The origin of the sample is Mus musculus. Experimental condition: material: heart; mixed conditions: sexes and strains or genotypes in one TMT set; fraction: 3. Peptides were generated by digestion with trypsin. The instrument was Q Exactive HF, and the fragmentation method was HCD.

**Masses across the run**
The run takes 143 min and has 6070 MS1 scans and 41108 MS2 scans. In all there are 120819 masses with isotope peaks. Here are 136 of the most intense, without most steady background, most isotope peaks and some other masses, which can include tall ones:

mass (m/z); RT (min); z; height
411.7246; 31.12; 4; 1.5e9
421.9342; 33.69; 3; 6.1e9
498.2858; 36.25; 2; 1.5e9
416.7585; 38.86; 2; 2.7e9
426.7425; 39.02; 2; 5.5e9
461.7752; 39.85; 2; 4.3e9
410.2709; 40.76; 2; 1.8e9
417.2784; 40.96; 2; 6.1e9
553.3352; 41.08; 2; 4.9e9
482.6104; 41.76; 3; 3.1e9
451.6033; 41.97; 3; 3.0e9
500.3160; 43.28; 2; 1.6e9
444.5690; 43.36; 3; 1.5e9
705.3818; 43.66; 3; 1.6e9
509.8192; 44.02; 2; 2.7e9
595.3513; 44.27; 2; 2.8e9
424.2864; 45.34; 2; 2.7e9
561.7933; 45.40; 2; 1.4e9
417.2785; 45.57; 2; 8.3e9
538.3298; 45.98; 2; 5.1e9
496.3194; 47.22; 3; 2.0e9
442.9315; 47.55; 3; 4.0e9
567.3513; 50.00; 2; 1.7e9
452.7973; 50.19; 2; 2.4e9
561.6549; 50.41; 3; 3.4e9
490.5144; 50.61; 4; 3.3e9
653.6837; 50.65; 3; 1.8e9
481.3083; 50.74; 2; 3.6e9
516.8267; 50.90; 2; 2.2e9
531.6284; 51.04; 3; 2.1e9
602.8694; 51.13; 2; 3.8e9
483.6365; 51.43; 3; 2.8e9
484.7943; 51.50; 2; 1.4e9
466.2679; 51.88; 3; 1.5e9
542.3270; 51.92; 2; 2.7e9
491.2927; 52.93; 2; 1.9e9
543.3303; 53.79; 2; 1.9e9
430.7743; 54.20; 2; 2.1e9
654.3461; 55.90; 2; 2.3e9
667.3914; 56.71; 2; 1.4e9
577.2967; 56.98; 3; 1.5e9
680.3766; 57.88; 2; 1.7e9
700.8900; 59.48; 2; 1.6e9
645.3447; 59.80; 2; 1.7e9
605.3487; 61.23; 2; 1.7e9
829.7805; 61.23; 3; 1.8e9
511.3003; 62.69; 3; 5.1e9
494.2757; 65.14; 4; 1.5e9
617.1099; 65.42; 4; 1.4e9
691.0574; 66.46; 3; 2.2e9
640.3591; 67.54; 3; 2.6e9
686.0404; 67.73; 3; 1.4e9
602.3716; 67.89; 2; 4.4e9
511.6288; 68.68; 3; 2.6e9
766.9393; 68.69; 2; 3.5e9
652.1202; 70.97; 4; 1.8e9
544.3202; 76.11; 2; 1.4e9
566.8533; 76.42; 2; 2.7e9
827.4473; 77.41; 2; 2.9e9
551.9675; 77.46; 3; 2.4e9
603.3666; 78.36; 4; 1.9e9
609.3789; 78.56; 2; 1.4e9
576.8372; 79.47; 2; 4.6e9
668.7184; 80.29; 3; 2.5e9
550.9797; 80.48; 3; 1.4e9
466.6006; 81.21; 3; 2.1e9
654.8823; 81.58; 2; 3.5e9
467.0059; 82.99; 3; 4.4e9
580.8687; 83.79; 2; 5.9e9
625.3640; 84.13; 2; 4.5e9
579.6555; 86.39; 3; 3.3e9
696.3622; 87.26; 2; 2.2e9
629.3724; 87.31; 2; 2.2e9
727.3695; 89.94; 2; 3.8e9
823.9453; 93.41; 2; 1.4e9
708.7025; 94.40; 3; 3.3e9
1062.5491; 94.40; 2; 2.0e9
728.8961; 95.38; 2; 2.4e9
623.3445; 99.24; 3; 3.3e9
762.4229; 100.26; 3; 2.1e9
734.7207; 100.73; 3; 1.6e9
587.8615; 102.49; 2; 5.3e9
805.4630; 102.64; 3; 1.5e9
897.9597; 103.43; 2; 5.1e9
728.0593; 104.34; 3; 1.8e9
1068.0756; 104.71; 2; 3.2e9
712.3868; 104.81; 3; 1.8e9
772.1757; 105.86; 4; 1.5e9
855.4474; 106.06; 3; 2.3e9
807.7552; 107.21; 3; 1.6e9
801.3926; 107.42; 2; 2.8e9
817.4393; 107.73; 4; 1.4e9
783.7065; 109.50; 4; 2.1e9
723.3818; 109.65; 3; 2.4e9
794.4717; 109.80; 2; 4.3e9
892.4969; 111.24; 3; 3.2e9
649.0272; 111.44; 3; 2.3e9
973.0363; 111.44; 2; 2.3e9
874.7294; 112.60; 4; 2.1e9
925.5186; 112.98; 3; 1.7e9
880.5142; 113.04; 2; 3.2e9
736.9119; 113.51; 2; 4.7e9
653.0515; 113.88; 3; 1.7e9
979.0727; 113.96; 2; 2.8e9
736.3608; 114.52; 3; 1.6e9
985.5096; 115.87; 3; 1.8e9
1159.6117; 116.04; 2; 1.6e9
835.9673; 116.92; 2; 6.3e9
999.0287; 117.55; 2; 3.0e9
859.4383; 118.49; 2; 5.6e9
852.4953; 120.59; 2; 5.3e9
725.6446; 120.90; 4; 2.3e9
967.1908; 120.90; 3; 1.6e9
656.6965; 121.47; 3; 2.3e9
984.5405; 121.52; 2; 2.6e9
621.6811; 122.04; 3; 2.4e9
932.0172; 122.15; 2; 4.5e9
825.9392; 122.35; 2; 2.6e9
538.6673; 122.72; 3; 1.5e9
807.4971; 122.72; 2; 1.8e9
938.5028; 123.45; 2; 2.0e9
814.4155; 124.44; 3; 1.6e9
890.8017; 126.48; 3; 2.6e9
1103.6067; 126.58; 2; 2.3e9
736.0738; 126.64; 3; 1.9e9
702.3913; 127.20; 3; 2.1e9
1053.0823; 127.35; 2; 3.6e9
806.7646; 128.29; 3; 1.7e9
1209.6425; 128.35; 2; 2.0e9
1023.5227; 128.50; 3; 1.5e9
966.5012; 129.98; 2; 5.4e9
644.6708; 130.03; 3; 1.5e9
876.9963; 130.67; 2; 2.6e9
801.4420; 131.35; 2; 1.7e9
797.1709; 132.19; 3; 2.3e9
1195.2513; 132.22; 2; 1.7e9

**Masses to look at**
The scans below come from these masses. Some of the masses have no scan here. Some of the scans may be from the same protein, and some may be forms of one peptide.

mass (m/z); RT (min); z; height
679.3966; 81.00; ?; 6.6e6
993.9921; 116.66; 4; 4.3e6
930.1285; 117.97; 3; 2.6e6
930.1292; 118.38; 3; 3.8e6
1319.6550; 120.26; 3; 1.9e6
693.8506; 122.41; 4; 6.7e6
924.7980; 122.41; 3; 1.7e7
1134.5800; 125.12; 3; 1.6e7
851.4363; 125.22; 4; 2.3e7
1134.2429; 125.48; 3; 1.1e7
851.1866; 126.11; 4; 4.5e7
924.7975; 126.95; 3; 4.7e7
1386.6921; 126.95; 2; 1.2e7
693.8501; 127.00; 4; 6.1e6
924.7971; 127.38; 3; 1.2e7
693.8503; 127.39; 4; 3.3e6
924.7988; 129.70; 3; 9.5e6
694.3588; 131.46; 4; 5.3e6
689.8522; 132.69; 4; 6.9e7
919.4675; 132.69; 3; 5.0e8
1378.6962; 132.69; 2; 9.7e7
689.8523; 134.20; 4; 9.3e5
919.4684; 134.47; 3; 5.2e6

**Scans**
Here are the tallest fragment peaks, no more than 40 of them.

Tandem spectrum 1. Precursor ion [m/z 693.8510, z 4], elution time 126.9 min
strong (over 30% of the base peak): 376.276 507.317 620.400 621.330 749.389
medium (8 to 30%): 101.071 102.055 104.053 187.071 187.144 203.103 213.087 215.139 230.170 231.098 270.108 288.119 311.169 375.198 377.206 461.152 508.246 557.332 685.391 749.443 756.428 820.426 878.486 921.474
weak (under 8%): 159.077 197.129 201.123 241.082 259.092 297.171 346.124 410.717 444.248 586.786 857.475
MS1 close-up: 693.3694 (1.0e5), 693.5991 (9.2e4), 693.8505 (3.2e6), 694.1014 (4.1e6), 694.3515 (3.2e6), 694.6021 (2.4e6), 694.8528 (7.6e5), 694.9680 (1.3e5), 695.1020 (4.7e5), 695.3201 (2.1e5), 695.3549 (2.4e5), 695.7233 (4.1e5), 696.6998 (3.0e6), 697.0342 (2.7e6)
Call: [TMT6plex]-M[Oxidation]MLQATGETITEDDIEELMK[TMT6plex] (very likely); [TMT6plex]-MM[Oxidation]LQATGETITEDDIEELMK[TMT6plex] (long shot)
Localization is not certain.
Protein: Troponin C, slow skeletal and cardiac muscles (Tnnc1, P19123)
Fragment ions for the leading candidate: 101.071 (Imm-Q), 102.055 (Imm-E), 104.053 (Imm-M), 159.077 (internal TG), 187.071 (internal GE), 187.144 (internal TI-CO), 197.129 (internal TI-H2O), 203.103 (internal ET-CO), 213.087 (internal ET-H2O), 215.139 (internal TI), 230.170 (cleaved tag), 231.098 (internal ET), 241.082 (internal EE-H2O), 259.092 (internal EE), 270.108 (internal TGE-H2O), 288.119 (internal TGE), 346.124 (internal TED), 376.276 (y1+), 377.206 (b1+), 444.248 (b2-CH4SO+), 461.152 (internal TEDD), 507.317 (y2+), 508.246 (b2+), 557.332 (b3-CH4SO+), 620.400 (y3+), 621.330 (b3+), 685.391 (b4-CH4SO+), 749.389 (b4+), 749.443 (y4+), 756.428 (b5-CH4SO+), 820.426 (b5+), 857.475 (b6-CH4SO+), 878.486 (y5+), 921.474 (b6+)

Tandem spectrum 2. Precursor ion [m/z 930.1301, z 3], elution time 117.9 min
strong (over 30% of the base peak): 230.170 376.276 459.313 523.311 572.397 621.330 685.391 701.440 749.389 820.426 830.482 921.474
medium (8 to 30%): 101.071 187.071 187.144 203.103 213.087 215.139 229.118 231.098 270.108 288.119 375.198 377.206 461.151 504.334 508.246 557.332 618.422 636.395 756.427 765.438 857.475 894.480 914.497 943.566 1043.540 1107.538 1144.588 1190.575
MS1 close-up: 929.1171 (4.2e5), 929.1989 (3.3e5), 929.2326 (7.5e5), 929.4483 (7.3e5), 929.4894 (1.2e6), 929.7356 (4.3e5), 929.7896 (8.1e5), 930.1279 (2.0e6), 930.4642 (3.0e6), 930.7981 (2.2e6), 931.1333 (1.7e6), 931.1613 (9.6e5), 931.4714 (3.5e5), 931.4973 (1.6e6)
Compared with scan 1, this peptide measures about 15.99 Da heavier. The peaks in common include scan 1's b1+, b2+, b3+, b4+, b5+, b6+ and y1+. Shifted by that mass: that scan's y2+ to 523.311, y3+ to 636.395, y4+ to 765.438, y5+ to 894.480.
Call: [TMT6plex]-M[Oxidation]MLQATGETITEDDIEELM[Oxidation]K[TMT6plex] (very likely); [TMT6plex]-MM[Oxidation]LQATGETITEDDIEELM[Oxidation]K[TMT6plex] (long shot)
Localization is not certain.
Protein: Troponin C, slow skeletal and cardiac muscles (Tnnc1, P19123)
Fragment ions for the leading candidate: 101.071 (Imm-Q), 230.170 (cleaved tag), 270.108 (internal TGE-H2O), 288.119 (internal TGE), 376.276 (y1+), 377.206 (b1+), 459.313 (y2-CH4SO+), 461.151 (internal TEDD), 508.246 (b2+), 523.311 (y2+), 557.332 (b3-CH4SO+), 572.397 (y3-CH4SO+), 621.330 (b3+), 636.395 (y3+), 685.391 (b4-CH4SO+), 701.440 (y4-CH4SO+), 749.389 (b4+), 756.427 (b5-CH4SO+), 765.438 (y4+), 820.426 (b5+), 830.482 (y5-CH4SO+), 857.475 (b6-CH4SO+), 894.480 (y5+), 914.497 (b7-CH4SO+), 921.474 (b6+), 943.566 (y6-CH4SO+), 1043.540 (b8-CH4SO+), 1107.538 (b8+), 1144.588 (b9-CH4SO+), 1190.575 (b9-H2O+)

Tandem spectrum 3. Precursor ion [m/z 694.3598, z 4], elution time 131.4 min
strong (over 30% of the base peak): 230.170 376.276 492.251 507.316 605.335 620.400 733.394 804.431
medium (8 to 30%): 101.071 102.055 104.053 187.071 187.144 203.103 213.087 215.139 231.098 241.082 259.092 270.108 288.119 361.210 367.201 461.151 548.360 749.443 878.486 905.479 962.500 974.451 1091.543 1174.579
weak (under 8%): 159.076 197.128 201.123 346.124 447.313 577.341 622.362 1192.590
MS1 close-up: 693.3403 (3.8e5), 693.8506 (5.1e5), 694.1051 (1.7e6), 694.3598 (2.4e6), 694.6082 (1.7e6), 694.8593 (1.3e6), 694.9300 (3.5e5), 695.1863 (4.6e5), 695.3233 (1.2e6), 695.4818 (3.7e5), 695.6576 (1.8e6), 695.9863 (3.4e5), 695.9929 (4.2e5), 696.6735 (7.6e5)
Call: [TMT6plex]-MMLQATGETITEDDIEELM[Oxidation]K[TMT6plex] isolated at M+2 (very likely)
Protein: Troponin C, slow skeletal and cardiac muscles (Tnnc1, P19123)
Fragment ions: 101.071 (Imm-Q), 102.055 (Imm-E), 104.053 (Imm-M), 159.076 (internal TG), 187.071 (internal GE), 187.144 (internal TI-CO), 197.128 (internal TI-H2O), 203.103 (internal ET-CO), 213.087 (internal ET-H2O), 215.139 (internal TI), 230.170 (cleaved tag), 231.098 (internal ET), 241.082 (internal EE-H2O), 259.092 (internal EE), 270.108 (internal TGE-H2O), 288.119 (internal TGE), 346.124 (internal TED), 361.210 (b1+), 376.276 (y1+), 461.151 (internal TEDD), 492.251 (b2+), 577.341 (a3+), 605.335 (b3+), 733.394 (b4+), 804.431 (b5+), 905.479 (b6+), 962.500 (b7+), 1091.543 (b8+), 1174.579 (b9-H2O+), 1192.590 (b9+)

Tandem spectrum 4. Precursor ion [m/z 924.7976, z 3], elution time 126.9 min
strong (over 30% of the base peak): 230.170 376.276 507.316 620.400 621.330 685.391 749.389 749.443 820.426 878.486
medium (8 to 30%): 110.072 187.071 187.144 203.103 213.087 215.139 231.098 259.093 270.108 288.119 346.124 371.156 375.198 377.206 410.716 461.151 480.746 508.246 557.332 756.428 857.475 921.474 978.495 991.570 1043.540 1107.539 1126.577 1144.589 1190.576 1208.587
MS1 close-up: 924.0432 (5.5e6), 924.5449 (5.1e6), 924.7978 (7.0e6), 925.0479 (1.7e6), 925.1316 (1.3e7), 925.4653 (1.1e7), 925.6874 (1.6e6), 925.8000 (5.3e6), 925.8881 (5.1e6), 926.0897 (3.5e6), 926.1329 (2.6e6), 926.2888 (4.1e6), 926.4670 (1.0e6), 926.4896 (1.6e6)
The same neutral mass as scan 1, at another charge and at about the same time. Recurring here: scan 1's b4+, b5+, b6+, y1+, y2+, y3+, y4+ and y5+.
Call: [TMT6plex]-M[Oxidation]MLQATGETITEDDIEELMK[TMT6plex] (very likely); [TMT6plex]-MM[Oxidation]LQATGETITEDDIEELMK[TMT6plex] (long shot)
Localization is not certain.
Protein: Troponin C, slow skeletal and cardiac muscles (Tnnc1, P19123)
Fragment ions for the leading candidate: 187.071 (internal GE), 187.144 (internal TI-CO), 203.103 (internal ET-CO), 213.087 (internal ET-H2O), 215.139 (internal TI), 230.170 (cleaved tag), 231.098 (internal ET), 259.093 (internal EE), 270.108 (internal TGE-H2O), 288.119 (internal TGE), 346.124 (internal TED), 376.276 (y1+), 377.206 (b1+), 461.151 (internal TEDD), 507.316 (y2+), 508.246 (b2+), 557.332 (b3-CH4SO+), 620.400 (y3+), 621.330 (b3+), 685.391 (b4-CH4SO+), 749.389 (b4+), 749.443 (y4+), 756.428 (b5-CH4SO+), 820.426 (b5+), 857.475 (b6-CH4SO+), 878.486 (y5+), 921.474 (b6+), 978.495 (b7+), 991.570 (y6+), 1043.540 (b8-CH4SO+), 1107.539 (b8+), 1144.589 (b9-CH4SO+), 1190.576 (b9-H2O+), 1208.587 (b9+)

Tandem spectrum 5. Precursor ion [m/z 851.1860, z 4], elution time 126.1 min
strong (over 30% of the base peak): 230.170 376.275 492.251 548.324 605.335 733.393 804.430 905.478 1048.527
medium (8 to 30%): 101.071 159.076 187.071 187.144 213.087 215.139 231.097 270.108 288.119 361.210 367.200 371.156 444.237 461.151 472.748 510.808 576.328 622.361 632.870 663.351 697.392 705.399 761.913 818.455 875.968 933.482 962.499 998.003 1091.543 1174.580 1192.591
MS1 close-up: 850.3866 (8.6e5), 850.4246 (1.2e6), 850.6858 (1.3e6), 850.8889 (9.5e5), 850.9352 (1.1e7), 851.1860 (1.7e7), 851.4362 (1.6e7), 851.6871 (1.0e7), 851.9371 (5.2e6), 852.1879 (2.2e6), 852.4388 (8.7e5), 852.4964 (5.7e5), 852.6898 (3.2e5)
Call: [TMT6plex]-MMLQATGETITEDDIEELMK[TMT6plex]DGDK[TMT6plex] isolated at M+1 (near certain)
Protein: Troponin C, slow skeletal and cardiac muscles (Tnnc1, P19123)
Fragment ions: 101.071 (Imm-Q), 159.076 (internal TG), 187.071 (internal GE), 187.144 (internal TI-CO), 213.087 (internal ET-H2O), 215.139 (internal TI), 230.170 (cleaved tag), 231.097 (internal ET), 270.108 (internal TGE-H2O), 288.119 (internal TGE), 361.210 (b1+), 376.275 (y1+), 461.151 (internal TEDD), 492.251 (b2+), 510.808 (y5++), 548.324 (y3+), 576.328 (y6++), 605.335 (b3+), 632.870 (y7++), 663.351 (y4+), 697.392 (y8++), 705.399 (a4+), 733.393 (b4+), 761.913 (y9++), 804.430 (b5+), 818.455 (y10++), 875.968 (y11++), 905.478 (b6+), 933.482 (y12++), 962.499 (b7+), 998.003 (y13++), 1048.527 (y14++), 1091.543 (b8+), 1174.580 (b9-H2O+), 1192.591 (b9+)

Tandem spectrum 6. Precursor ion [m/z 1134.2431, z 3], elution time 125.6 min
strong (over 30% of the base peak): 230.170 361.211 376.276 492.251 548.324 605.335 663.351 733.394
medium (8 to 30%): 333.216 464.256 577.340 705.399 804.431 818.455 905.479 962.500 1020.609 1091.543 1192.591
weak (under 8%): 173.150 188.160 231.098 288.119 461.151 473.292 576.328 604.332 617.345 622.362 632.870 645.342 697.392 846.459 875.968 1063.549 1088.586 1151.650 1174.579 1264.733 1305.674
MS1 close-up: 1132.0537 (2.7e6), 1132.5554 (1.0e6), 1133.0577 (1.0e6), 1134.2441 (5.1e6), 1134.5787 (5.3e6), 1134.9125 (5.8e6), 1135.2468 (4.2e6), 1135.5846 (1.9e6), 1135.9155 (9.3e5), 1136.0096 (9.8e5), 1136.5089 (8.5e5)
Call: [TMT6plex]-MMLQATGETITEDDIEELMK[TMT6plex]DGDK[TMT6plex] (near certain)
Protein: Troponin C, slow skeletal and cardiac muscles (Tnnc1, P19123)
Fragment ions: 230.170 (cleaved tag), 231.098 (internal ET), 288.119 (internal TGE), 333.216 (a1+), 361.211 (b1+), 376.276 (y1+), 461.151 (internal TEDD), 464.256 (a2+), 473.292 (y2-H2O+), 492.251 (b2+), 548.324 (y3+), 576.328 (y6++), 577.340 (a3+), 604.332 (internal MK[TMT6plex]D), 605.335 (b3+), 632.870 (y7++), 645.342 (y4-H2O+), 663.351 (y4+), 697.392 (y8++), 705.399 (a4+), 733.394 (b4+), 804.431 (b5+), 818.455 (y10++), 875.968 (y11++), 905.479 (b6+), 962.500 (b7+), 1020.609 (y5+), 1063.549 (a8+), 1091.543 (b8+), 1151.650 (y6+), 1174.579 (b9-H2O+), 1192.591 (b9+), 1264.733 (y7+), 1305.674 (b10+)

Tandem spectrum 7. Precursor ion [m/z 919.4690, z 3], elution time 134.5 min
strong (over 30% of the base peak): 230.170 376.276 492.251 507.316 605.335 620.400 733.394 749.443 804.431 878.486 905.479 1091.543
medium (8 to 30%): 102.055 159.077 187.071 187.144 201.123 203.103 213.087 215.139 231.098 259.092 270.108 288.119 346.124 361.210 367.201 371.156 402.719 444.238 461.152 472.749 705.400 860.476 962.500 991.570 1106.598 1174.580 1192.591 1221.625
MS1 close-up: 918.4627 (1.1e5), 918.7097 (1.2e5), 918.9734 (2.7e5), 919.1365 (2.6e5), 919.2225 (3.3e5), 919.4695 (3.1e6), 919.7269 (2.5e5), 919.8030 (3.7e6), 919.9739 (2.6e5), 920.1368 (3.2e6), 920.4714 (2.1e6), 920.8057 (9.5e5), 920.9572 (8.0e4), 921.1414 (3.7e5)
Compared with scan 4, the neutral mass is about 15.99 Da lighter. Recurring here: scan 4's y1+, y2+, y3+, y4+, y5+ and y6+. Moved by the same mass: scan 4's b1+ to 361.210, b2+ to 492.251, b3+ to 605.335, b4+ to 733.394, b5+ to 804.431.
Call: [TMT6plex]-MMLQATGETITEDDIEELMK[TMT6plex] (near certain)
Protein: Troponin C, slow skeletal and cardiac muscles (Tnnc1, P19123)
Fragment ions: 102.055 (Imm-E), 159.077 (internal TG), 187.071 (internal GE), 187.144 (internal TI-CO), 203.103 (internal ET-CO), 213.087 (internal ET-H2O), 215.139 (internal TI), 230.170 (cleaved tag), 231.098 (internal ET), 259.092 (internal EE), 270.108 (internal TGE-H2O), 288.119 (internal TGE), 346.124 (internal TED), 361.210 (b1+), 376.276 (y1+), 461.152 (internal TEDD), 492.251 (b2+), 507.316 (y2+), 605.335 (b3+), 620.400 (y3+), 705.400 (a4+), 733.394 (b4+), 749.443 (y4+), 804.431 (b5+), 860.476 (y5-H2O+), 878.486 (y5+), 905.479 (b6+), 962.500 (b7+), 991.570 (y6+), 1091.543 (b8+), 1106.598 (y7+), 1174.580 (b9-H2O+), 1192.591 (b9+), 1221.625 (y8+)

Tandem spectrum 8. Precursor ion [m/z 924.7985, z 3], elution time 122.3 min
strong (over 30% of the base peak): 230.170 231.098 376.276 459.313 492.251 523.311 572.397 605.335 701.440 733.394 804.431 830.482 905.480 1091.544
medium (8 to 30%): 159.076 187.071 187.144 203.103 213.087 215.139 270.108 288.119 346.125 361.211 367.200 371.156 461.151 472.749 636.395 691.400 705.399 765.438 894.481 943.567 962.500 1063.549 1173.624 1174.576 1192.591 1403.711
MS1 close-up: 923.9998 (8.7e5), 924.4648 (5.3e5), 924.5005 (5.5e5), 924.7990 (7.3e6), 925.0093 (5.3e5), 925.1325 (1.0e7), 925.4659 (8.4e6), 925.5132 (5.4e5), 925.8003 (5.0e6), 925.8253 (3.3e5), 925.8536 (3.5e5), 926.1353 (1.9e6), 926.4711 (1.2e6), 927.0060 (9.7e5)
Relative to scan 2, this peptide measures about 15.99 Da lighter. Shared peaks include scan 2's y1+, y2+, y3+, y4+ and y5+. Shifted by that mass: that scan's b1+ to 361.211, b2+ to 492.251, b3+ to 605.335, b4+ to 733.394, b5+ to 804.431.
Call: [TMT6plex]-MMLQATGETITEDDIEELM[Oxidation]K[TMT6plex] (near certain)
Protein: Troponin C, slow skeletal and cardiac muscles (Tnnc1, P19123)
Fragment ions: 159.076 (internal TG), 187.071 (internal GE), 187.144 (internal TI-CO), 203.103 (internal ET-CO), 213.087 (internal ET-H2O), 215.139 (internal TI), 230.170 (cleaved tag), 231.098 (internal ET), 270.108 (internal TGE-H2O), 288.119 (internal TGE), 346.125 (internal TED), 361.211 (b1+), 376.276 (y1+), 459.313 (y2-CH4SO+), 461.151 (internal TEDD), 492.251 (b2+), 523.311 (y2+), 572.397 (y3-CH4SO+), 605.335 (b3+), 636.395 (y3+), 701.440 (y4-CH4SO+), 705.399 (a4+), 733.394 (b4+), 765.438 (y4+), 804.431 (b5+), 830.482 (y5-CH4SO+), 894.481 (y5+), 905.480 (b6+), 943.567 (y6-CH4SO+), 962.500 (b7+), 1063.549 (a8+), 1091.544 (b8+), 1173.624 (y8-CH4SO+), 1174.576 (b9-H2O+), 1192.591 (b9+), 1403.711 (y10-CH4SO+)

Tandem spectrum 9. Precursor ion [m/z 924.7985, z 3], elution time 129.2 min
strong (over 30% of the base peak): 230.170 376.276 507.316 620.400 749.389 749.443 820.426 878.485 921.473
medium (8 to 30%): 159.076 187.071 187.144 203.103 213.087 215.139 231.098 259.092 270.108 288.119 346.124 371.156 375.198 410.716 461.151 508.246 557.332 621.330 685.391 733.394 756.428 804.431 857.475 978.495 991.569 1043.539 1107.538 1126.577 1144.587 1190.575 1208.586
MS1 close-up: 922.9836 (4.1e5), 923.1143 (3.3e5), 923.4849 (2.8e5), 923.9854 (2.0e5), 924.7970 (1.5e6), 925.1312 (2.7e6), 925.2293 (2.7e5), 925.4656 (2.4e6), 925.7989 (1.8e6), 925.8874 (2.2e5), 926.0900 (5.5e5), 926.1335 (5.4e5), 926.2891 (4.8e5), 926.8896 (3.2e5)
Same neutral mass as scan 1, in a different charge state, but 2 min later. A modification may sit on another residue here, which would move the fragments between the two sites. Recurring here: scan 1's b4+, b5+, b6+, y1+, y2+, y3+, y4+ and y5+.
Call: [TMT6plex]-MM[Oxidation]LQATGETITEDDIEELMK[TMT6plex] (toss-up); [TMT6plex]-M[Oxidation]MLQATGETITEDDIEELMK[TMT6plex] (long shot)
Localization is not certain.
Protein: Troponin C, slow skeletal and cardiac muscles (Tnnc1, P19123)
Fragment ions for the leading candidate: 159.076 (internal TG), 187.071 (internal GE), 187.144 (internal TI-CO), 203.103 (internal ET-CO), 213.087 (internal ET-H2O), 215.139 (internal TI), 230.170 (cleaved tag), 231.098 (internal ET), 259.092 (internal EE), 270.108 (internal TGE-H2O), 288.119 (internal TGE), 346.124 (internal TED), 376.276 (y1+), 461.151 (internal TEDD), 507.316 (y2+), 508.246 (b2+), 557.332 (b3-CH4SO+), 620.400 (y3+), 621.330 (b3+), 685.391 (b4-CH4SO+), 749.389 (b4+), 749.443 (y4+), 756.428 (b5-CH4SO+), 820.426 (b5+), 857.475 (b6-CH4SO+), 878.485 (y5+), 921.473 (b6+), 978.495 (b7+), 991.569 (y6+), 1043.539 (b8-CH4SO+), 1107.538 (b8+), 1144.587 (b9-CH4SO+), 1190.575 (b9-H2O+), 1208.586 (b9+)

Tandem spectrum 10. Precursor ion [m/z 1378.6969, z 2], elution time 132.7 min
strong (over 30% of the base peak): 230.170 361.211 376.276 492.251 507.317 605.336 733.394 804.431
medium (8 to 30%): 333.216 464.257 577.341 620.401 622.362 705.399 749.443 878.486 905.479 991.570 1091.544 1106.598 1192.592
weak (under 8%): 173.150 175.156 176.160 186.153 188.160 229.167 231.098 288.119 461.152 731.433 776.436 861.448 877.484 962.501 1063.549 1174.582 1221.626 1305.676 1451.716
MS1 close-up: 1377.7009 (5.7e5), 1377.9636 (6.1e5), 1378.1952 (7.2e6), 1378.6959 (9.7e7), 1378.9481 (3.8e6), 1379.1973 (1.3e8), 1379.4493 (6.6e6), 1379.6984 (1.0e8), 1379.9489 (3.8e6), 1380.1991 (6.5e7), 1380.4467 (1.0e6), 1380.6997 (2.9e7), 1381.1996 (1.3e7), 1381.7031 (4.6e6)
The same neutral mass as scan 7, at another charge, but 2 min earlier. The peaks in common include that scan's y1+, y2+, y3+, y4+, y5+, y6+, y7+ and y8+.
Call: [TMT6plex]-MMLQATGETITEDDIEELMK[TMT6plex] (near certain)
Protein: Troponin C, slow skeletal and cardiac muscles (Tnnc1, P19123)
Fragment ions: 230.170 (cleaved tag), 231.098 (internal ET), 288.119 (internal TGE), 333.216 (a1+), 361.211 (b1+), 376.276 (y1+), 461.152 (internal TEDD), 464.257 (a2+), 492.251 (b2+), 507.317 (y2+), 577.341 (a3+), 605.336 (b3+), 620.401 (y3+), 705.399 (a4+), 731.433 (y4-H2O+), 733.394 (b4+), 749.443 (y4+), 776.436 (a5+), 804.431 (b5+), 877.484 (a6+), 878.486 (y5+), 905.479 (b6+), 962.501 (b7+), 991.570 (y6+), 1063.549 (a8+), 1091.544 (b8+), 1106.598 (y7+), 1174.582 (b9-H2O+), 1192.592 (b9+), 1221.626 (y8+), 1305.676 (b10+), 1451.716 (y10+)

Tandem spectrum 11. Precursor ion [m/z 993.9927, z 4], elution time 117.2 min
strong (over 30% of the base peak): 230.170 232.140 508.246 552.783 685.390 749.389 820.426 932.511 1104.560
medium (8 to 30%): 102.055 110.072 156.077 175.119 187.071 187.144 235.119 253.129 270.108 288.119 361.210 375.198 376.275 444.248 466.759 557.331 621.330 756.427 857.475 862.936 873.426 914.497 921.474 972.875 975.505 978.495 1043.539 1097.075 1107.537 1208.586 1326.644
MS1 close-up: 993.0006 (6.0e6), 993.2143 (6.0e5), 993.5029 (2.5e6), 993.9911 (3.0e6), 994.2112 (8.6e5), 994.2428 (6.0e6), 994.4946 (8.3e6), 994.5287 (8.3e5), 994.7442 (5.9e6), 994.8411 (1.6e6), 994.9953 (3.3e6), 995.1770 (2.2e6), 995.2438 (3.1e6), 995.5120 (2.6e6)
Against scan 2, this peptide measures about 1184.57 Da heavier. Shared peaks include that scan's b2+, b3+, b4+, b5+, b6+ and b8+.
Call: [TMT6plex]-MM[Oxidation]LQATGETITEDDIEELMK[TMT6plex]DGDK[TMT6plex]NNDGR (very likely)
Protein: Troponin C, slow skeletal and cardiac muscles (Tnnc1, P19123)
Fragment ions: 102.055 (Imm-E), 175.119 (y1+), 187.071 (internal GE), 230.170 (cleaved tag), 232.140 (y2+), 270.108 (internal TGE-H2O), 288.119 (internal TGE), 361.210 (b1+), 444.248 (b2-CH4SO+), 466.759 (y6++), 508.246 (b2+), 552.783 (y8++), 557.331 (b3-CH4SO+), 621.330 (b3+), 685.390 (b4-CH4SO+), 749.389 (b4+), 756.427 (b5-CH4SO+), 820.426 (b5+), 857.475 (b6-CH4SO+), 914.497 (y6-H2O+), 921.474 (b6+), 932.511 (y6+), 975.505 (y13++), 978.495 (b7+), 1043.539 (b8-CH4SO+), 1104.560 (y8+), 1107.537 (b8+), 1208.586 (b9+), 1326.644 (y19++)

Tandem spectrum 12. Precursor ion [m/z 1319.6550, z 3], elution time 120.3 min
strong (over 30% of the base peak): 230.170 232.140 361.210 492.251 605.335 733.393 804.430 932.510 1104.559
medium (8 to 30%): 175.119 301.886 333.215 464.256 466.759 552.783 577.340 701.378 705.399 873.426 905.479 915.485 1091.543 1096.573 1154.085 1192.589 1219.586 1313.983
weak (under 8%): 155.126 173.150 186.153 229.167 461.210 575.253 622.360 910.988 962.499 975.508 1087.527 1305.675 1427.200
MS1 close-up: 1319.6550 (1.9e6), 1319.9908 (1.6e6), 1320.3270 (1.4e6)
Against scan 11, this peptide measures about 16.00 Da lighter. Shared peaks include scan 11's b1+, y1+, y2+, y6+, y6++, y8+, y8++ and y13++. Shifted by that mass: scan 11's b2+ to 492.251, b3+ to 605.335, b4+ to 733.393, b5+ to 804.430, b6+ to 905.479.
Call: [TMT6plex]-MMLQATGETITEDDIEELMK[TMT6plex]DGDK[TMT6plex]NNDGR (near certain)
Protein: Troponin C, slow skeletal and cardiac muscles (Tnnc1, P19123)
Fragment ions: 175.119 (y1+), 230.170 (cleaved tag), 232.140 (y2+), 333.215 (a1+), 361.210 (b1+), 461.210 (y4+), 464.256 (a2+), 466.759 (y6++), 492.251 (b2+), 552.783 (y8++), 575.253 (y5+), 577.340 (a3+), 605.335 (b3+), 701.378 (internal DK[TMT6plex]NN), 705.399 (a4+), 733.393 (b4+), 804.430 (b5+), 905.479 (b6+), 910.988 (y12++), 915.485 (y6-NH3+), 932.510 (y6+), 962.499 (b7+), 975.508 (y13++), 1087.527 (y8-NH3+), 1091.543 (b8+), 1096.573 (y15++), 1104.559 (y8+), 1154.085 (y16++), 1192.589 (b9+), 1219.586 (y9+), 1305.675 (b10+), 1313.983 (p-NH3+++), 1427.200 (b21++)

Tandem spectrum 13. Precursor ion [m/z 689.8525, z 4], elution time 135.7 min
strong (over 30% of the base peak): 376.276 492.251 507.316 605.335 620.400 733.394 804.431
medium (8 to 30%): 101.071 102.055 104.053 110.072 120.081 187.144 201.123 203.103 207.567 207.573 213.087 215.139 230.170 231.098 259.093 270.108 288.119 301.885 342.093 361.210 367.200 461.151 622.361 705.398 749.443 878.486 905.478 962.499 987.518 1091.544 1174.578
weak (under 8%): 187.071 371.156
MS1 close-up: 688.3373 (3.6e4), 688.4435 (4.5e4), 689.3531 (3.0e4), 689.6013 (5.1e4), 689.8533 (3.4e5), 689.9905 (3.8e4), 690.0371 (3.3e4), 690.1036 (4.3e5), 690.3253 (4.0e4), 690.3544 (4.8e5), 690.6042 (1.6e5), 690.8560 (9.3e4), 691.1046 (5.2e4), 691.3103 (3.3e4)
Same neutral mass as scan 10, in a different charge state, but 3 min later. Recurring here: scan 10's b6+, b7+, b8+, y1+, y2+, y3+, y4+ and y5+.
Call: [TMT6plex]-MMLQATGETITEDDIEELMK[TMT6plex] (near certain)
Protein: Troponin C, slow skeletal and cardiac muscles (Tnnc1, P19123)
Fragment ions: 101.071 (Imm-Q), 102.055 (Imm-E), 104.053 (Imm-M), 187.071 (internal GE), 187.144 (internal TI-CO), 203.103 (internal ET-CO), 213.087 (internal ET-H2O), 215.139 (internal TI), 230.170 (cleaved tag), 231.098 (internal ET), 259.093 (internal EE), 270.108 (internal TGE-H2O), 288.119 (internal TGE), 361.210 (b1+), 376.276 (y1+), 461.151 (internal TEDD), 492.251 (b2+), 507.316 (y2+), 605.335 (b3+), 620.400 (y3+), 705.398 (a4+), 733.394 (b4+), 749.443 (y4+), 804.431 (b5+), 878.486 (y5+), 905.478 (b6+), 962.499 (b7+), 1091.544 (b8+), 1174.578 (b9-H2O+)

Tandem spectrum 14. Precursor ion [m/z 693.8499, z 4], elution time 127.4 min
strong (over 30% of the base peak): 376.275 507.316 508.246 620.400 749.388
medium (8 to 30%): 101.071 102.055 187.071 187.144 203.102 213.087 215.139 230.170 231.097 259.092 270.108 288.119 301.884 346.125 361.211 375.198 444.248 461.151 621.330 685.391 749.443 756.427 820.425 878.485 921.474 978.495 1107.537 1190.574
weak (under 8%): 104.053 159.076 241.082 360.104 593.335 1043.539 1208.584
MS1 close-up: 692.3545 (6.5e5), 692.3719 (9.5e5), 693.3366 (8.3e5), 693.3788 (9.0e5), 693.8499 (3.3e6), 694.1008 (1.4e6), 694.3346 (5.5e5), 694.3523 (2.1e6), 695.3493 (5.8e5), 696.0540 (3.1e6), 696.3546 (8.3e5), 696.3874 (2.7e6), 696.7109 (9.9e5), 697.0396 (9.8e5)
The same neutral mass as scan 4, in a different charge state. A modification may sit on another residue here, which would move the fragments between the two sites. Shared peaks include that scan's b7+, b8+, b9+, y1+, y2+, y3+, y4+ and y5+.
Call: [TMT6plex]-MM[Oxidation]LQATGETITEDDIEELMK[TMT6plex] (very likely)
Protein: Troponin C, slow skeletal and cardiac muscles (Tnnc1, P19123)
Fragment ions: 101.071 (Imm-Q), 102.055 (Imm-E), 104.053 (Imm-M), 159.076 (internal TG), 187.071 (internal GE), 187.144 (internal TI-CO), 203.102 (internal ET-CO), 213.087 (internal ET-H2O), 215.139 (internal TI), 230.170 (cleaved tag), 231.097 (internal ET), 241.082 (internal EE-H2O), 259.092 (internal EE), 270.108 (internal TGE-H2O), 288.119 (internal TGE), 346.125 (internal TED), 360.104 (internal EDD), 361.211 (b1+), 376.275 (y1+), 444.248 (b2-CH4SO+), 461.151 (internal TEDD), 507.316 (y2+), 508.246 (b2+), 593.335 (a3+), 620.400 (y3+), 621.330 (b3+), 685.391 (b4-CH4SO+), 749.388 (b4+), 749.443 (y4+), 756.427 (b5-CH4SO+), 820.425 (b5+), 878.485 (y5+), 921.474 (b6+), 978.495 (b7+), 1043.539 (b8-CH4SO+), 1107.537 (b8+), 1190.574 (b9-H2O+), 1208.584 (b9+)

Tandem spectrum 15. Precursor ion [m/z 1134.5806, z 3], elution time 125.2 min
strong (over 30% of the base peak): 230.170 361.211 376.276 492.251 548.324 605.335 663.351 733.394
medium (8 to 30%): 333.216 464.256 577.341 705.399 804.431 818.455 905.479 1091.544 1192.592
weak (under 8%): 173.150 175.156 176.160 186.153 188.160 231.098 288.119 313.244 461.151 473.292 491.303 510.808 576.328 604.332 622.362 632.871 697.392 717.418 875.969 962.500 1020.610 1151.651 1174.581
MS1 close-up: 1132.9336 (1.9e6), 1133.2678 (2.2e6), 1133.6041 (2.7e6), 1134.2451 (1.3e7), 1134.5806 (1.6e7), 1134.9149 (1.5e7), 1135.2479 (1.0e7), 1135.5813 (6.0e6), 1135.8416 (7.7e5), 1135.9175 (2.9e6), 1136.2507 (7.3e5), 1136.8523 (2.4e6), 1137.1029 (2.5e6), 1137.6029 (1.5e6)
Call: [TMT6plex]-MMLQATGETITEDDIEELMK[TMT6plex]DGDK[TMT6plex] isolated at M+1 (near certain)
Protein: Troponin C, slow skeletal and cardiac muscles (Tnnc1, P19123)
Fragment ions: 230.170 (cleaved tag), 231.098 (internal ET), 288.119 (internal TGE), 333.216 (a1+), 361.211 (b1+), 376.276 (y1+), 461.151 (internal TEDD), 464.256 (a2+), 473.292 (y2-H2O+), 491.303 (y2+), 492.251 (b2+), 510.808 (y5++), 548.324 (y3+), 576.328 (y6++), 577.341 (a3+), 604.332 (internal MK[TMT6plex]D), 605.335 (b3+), 632.871 (y7++), 663.351 (y4+), 697.392 (y8++), 705.399 (a4+), 717.418 (internal LMK[TMT6plex]D), 733.394 (b4+), 804.431 (b5+), 818.455 (y10++), 875.969 (y11++), 905.479 (b6+), 962.500 (b7+), 1020.610 (y5+), 1091.544 (b8+), 1151.651 (y6+), 1174.581 (b9-H2O+), 1192.592 (b9+)

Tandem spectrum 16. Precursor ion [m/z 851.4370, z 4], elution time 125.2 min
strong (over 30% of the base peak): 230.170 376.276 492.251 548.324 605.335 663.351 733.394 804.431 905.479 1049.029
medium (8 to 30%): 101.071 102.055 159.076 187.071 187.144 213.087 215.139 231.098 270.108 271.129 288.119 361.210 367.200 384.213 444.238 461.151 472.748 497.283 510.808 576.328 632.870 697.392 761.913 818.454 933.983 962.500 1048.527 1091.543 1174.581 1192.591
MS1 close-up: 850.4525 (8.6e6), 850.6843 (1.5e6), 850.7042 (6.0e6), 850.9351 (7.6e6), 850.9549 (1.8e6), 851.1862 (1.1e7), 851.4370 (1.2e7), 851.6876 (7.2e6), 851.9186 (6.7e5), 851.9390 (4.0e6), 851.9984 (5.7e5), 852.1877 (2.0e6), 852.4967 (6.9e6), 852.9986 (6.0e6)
Call: [TMT6plex]-MMLQATGETITEDDIEELMK[TMT6plex]DGDK[TMT6plex] isolated at M+2 (near certain)
Protein: Troponin C, slow skeletal and cardiac muscles (Tnnc1, P19123)
Fragment ions: 101.071 (Imm-Q), 102.055 (Imm-E), 159.076 (internal TG), 187.071 (internal GE), 187.144 (internal TI-CO), 213.087 (internal ET-H2O), 215.139 (internal TI), 230.170 (cleaved tag), 231.098 (internal ET), 270.108 (internal TGE-H2O), 288.119 (internal TGE), 361.210 (b1+), 376.276 (y1+), 461.151 (internal TEDD), 492.251 (b2+), 510.808 (y5++), 548.324 (y3+), 576.328 (y6++), 605.335 (b3+), 632.870 (y7++), 663.351 (y4+), 697.392 (y8++), 733.394 (b4+), 761.913 (y9++), 804.431 (b5+), 818.454 (y10++), 905.479 (b6+), 962.500 (b7+), 1048.527 (y14++), 1049.029 (y14++ M+1), 1091.543 (b8+), 1174.581 (b9-H2O+), 1192.591 (b9+)

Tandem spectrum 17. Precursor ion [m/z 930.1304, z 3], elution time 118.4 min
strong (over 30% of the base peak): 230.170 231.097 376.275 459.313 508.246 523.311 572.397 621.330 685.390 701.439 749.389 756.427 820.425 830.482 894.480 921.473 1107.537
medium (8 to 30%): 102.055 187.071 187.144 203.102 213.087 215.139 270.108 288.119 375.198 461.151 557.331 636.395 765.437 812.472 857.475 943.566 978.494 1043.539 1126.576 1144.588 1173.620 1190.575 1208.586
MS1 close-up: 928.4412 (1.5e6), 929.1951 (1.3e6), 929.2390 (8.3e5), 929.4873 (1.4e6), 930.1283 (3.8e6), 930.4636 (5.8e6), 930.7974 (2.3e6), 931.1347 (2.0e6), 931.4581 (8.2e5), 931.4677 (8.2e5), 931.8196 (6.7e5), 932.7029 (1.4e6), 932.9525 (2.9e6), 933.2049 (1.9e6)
Same precursor as scan 2 and at about the same time. A modification may sit on another residue here, which would move the fragments between the two sites. Shared peaks include that scan's b5+, b6+, b8+, y1+, y2+, y3+, y4+ and y5+.
Call: [TMT6plex]-MM[Oxidation]LQATGETITEDDIEELM[Oxidation]K[TMT6plex] (likely); [TMT6plex]-M[Oxidation]MLQATGETITEDDIEELM[Oxidation]K[TMT6plex] (long shot)
Localization is not certain.
Protein: Troponin C, slow skeletal and cardiac muscles (Tnnc1, P19123)
Fragment ions for the leading candidate: 102.055 (Imm-E), 187.071 (internal GE), 187.144 (internal TI-CO), 203.102 (internal ET-CO), 213.087 (internal ET-H2O), 215.139 (internal TI), 230.170 (cleaved tag), 231.097 (internal ET), 270.108 (internal TGE-H2O), 288.119 (internal TGE), 376.275 (y1+), 459.313 (y2-CH4SO+), 461.151 (internal TEDD), 508.246 (b2+), 523.311 (y2+), 557.331 (b3-CH4SO+), 572.397 (y3-CH4SO+), 621.330 (b3+), 636.395 (y3+), 685.390 (b4-CH4SO+), 701.439 (y4-CH4SO+), 749.389 (b4+), 756.427 (b5-CH4SO+), 765.437 (y4+), 820.425 (b5+), 830.482 (y5-CH4SO+), 857.475 (b6-CH4SO+), 894.480 (y5+), 921.473 (b6+), 943.566 (y6-CH4SO+), 978.494 (b7+), 1043.539 (b8-CH4SO+), 1107.537 (b8+), 1144.588 (b9-CH4SO+), 1173.620 (y8-CH4SO+), 1190.575 (b9-H2O+), 1208.586 (b9+)

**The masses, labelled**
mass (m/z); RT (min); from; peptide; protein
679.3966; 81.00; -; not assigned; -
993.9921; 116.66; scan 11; [TMT6plex]-MM[Oxidation]LQATGETITEDDIEELMK[TMT6plex]DGDK[TMT6plex]NNDGR; Tnnc1
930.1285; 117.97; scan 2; [TMT6plex]-M[Oxidation]MLQATGETITEDDIEELM[Oxidation]K[TMT6plex] (site uncertain); Tnnc1
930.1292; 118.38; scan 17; [TMT6plex]-MM[Oxidation]LQATGETITEDDIEELM[Oxidation]K[TMT6plex] (site uncertain); Tnnc1
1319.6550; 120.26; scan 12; [TMT6plex]-MMLQATGETITEDDIEELMK[TMT6plex]DGDK[TMT6plex]NNDGR; Tnnc1
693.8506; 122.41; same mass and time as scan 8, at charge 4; [TMT6plex]-MMLQATGETITEDDIEELM[Oxidation]K[TMT6plex]; Tnnc1
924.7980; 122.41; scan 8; [TMT6plex]-MMLQATGETITEDDIEELM[Oxidation]K[TMT6plex]; Tnnc1
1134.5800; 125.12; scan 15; [TMT6plex]-MMLQATGETITEDDIEELMK[TMT6plex]DGDK[TMT6plex] isolated at M+1; Tnnc1
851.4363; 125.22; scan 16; [TMT6plex]-MMLQATGETITEDDIEELMK[TMT6plex]DGDK[TMT6plex] isolated at M+2; Tnnc1
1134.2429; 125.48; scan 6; [TMT6plex]-MMLQATGETITEDDIEELMK[TMT6plex]DGDK[TMT6plex]; Tnnc1
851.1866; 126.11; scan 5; [TMT6plex]-MMLQATGETITEDDIEELMK[TMT6plex]DGDK[TMT6plex] isolated at M+1; Tnnc1
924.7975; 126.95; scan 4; [TMT6plex]-M[Oxidation]MLQATGETITEDDIEELMK[TMT6plex] (site uncertain); Tnnc1
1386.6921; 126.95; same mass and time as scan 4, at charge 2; [TMT6plex]-M[Oxidation]MLQATGETITEDDIEELMK[TMT6plex] (site uncertain); Tnnc1
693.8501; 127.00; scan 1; [TMT6plex]-M[Oxidation]MLQATGETITEDDIEELMK[TMT6plex] (site uncertain); Tnnc1
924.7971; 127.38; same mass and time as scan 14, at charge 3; [TMT6plex]-MM[Oxidation]LQATGETITEDDIEELMK[TMT6plex]; Tnnc1
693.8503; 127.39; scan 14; [TMT6plex]-MM[Oxidation]LQATGETITEDDIEELMK[TMT6plex]; Tnnc1
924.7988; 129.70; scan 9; [TMT6plex]-MM[Oxidation]LQATGETITEDDIEELMK[TMT6plex] (site uncertain); Tnnc1
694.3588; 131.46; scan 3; [TMT6plex]-MMLQATGETITEDDIEELM[Oxidation]K[TMT6plex] isolated at M+2; Tnnc1
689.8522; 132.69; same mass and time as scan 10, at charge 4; [TMT6plex]-MMLQATGETITEDDIEELMK[TMT6plex]; Tnnc1
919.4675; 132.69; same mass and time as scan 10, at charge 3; [TMT6plex]-MMLQATGETITEDDIEELMK[TMT6plex]; Tnnc1
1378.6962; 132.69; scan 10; [TMT6plex]-MMLQATGETITEDDIEELMK[TMT6plex]; Tnnc1
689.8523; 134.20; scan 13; [TMT6plex]-MMLQATGETITEDDIEELMK[TMT6plex]; Tnnc1
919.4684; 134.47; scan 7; [TMT6plex]-MMLQATGETITEDDIEELMK[TMT6plex]; Tnnc1

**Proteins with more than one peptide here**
- Scans 1, 2, 3, 4, 5, 6, 7, 8, 9, 10, 11, 12, 13, 14, 15, 16 and 17: 3 peptides of Troponin C, slow skeletal and cardiac muscles (Tnnc1, P19123). These scans cover residues 119-147 of its 161 residues.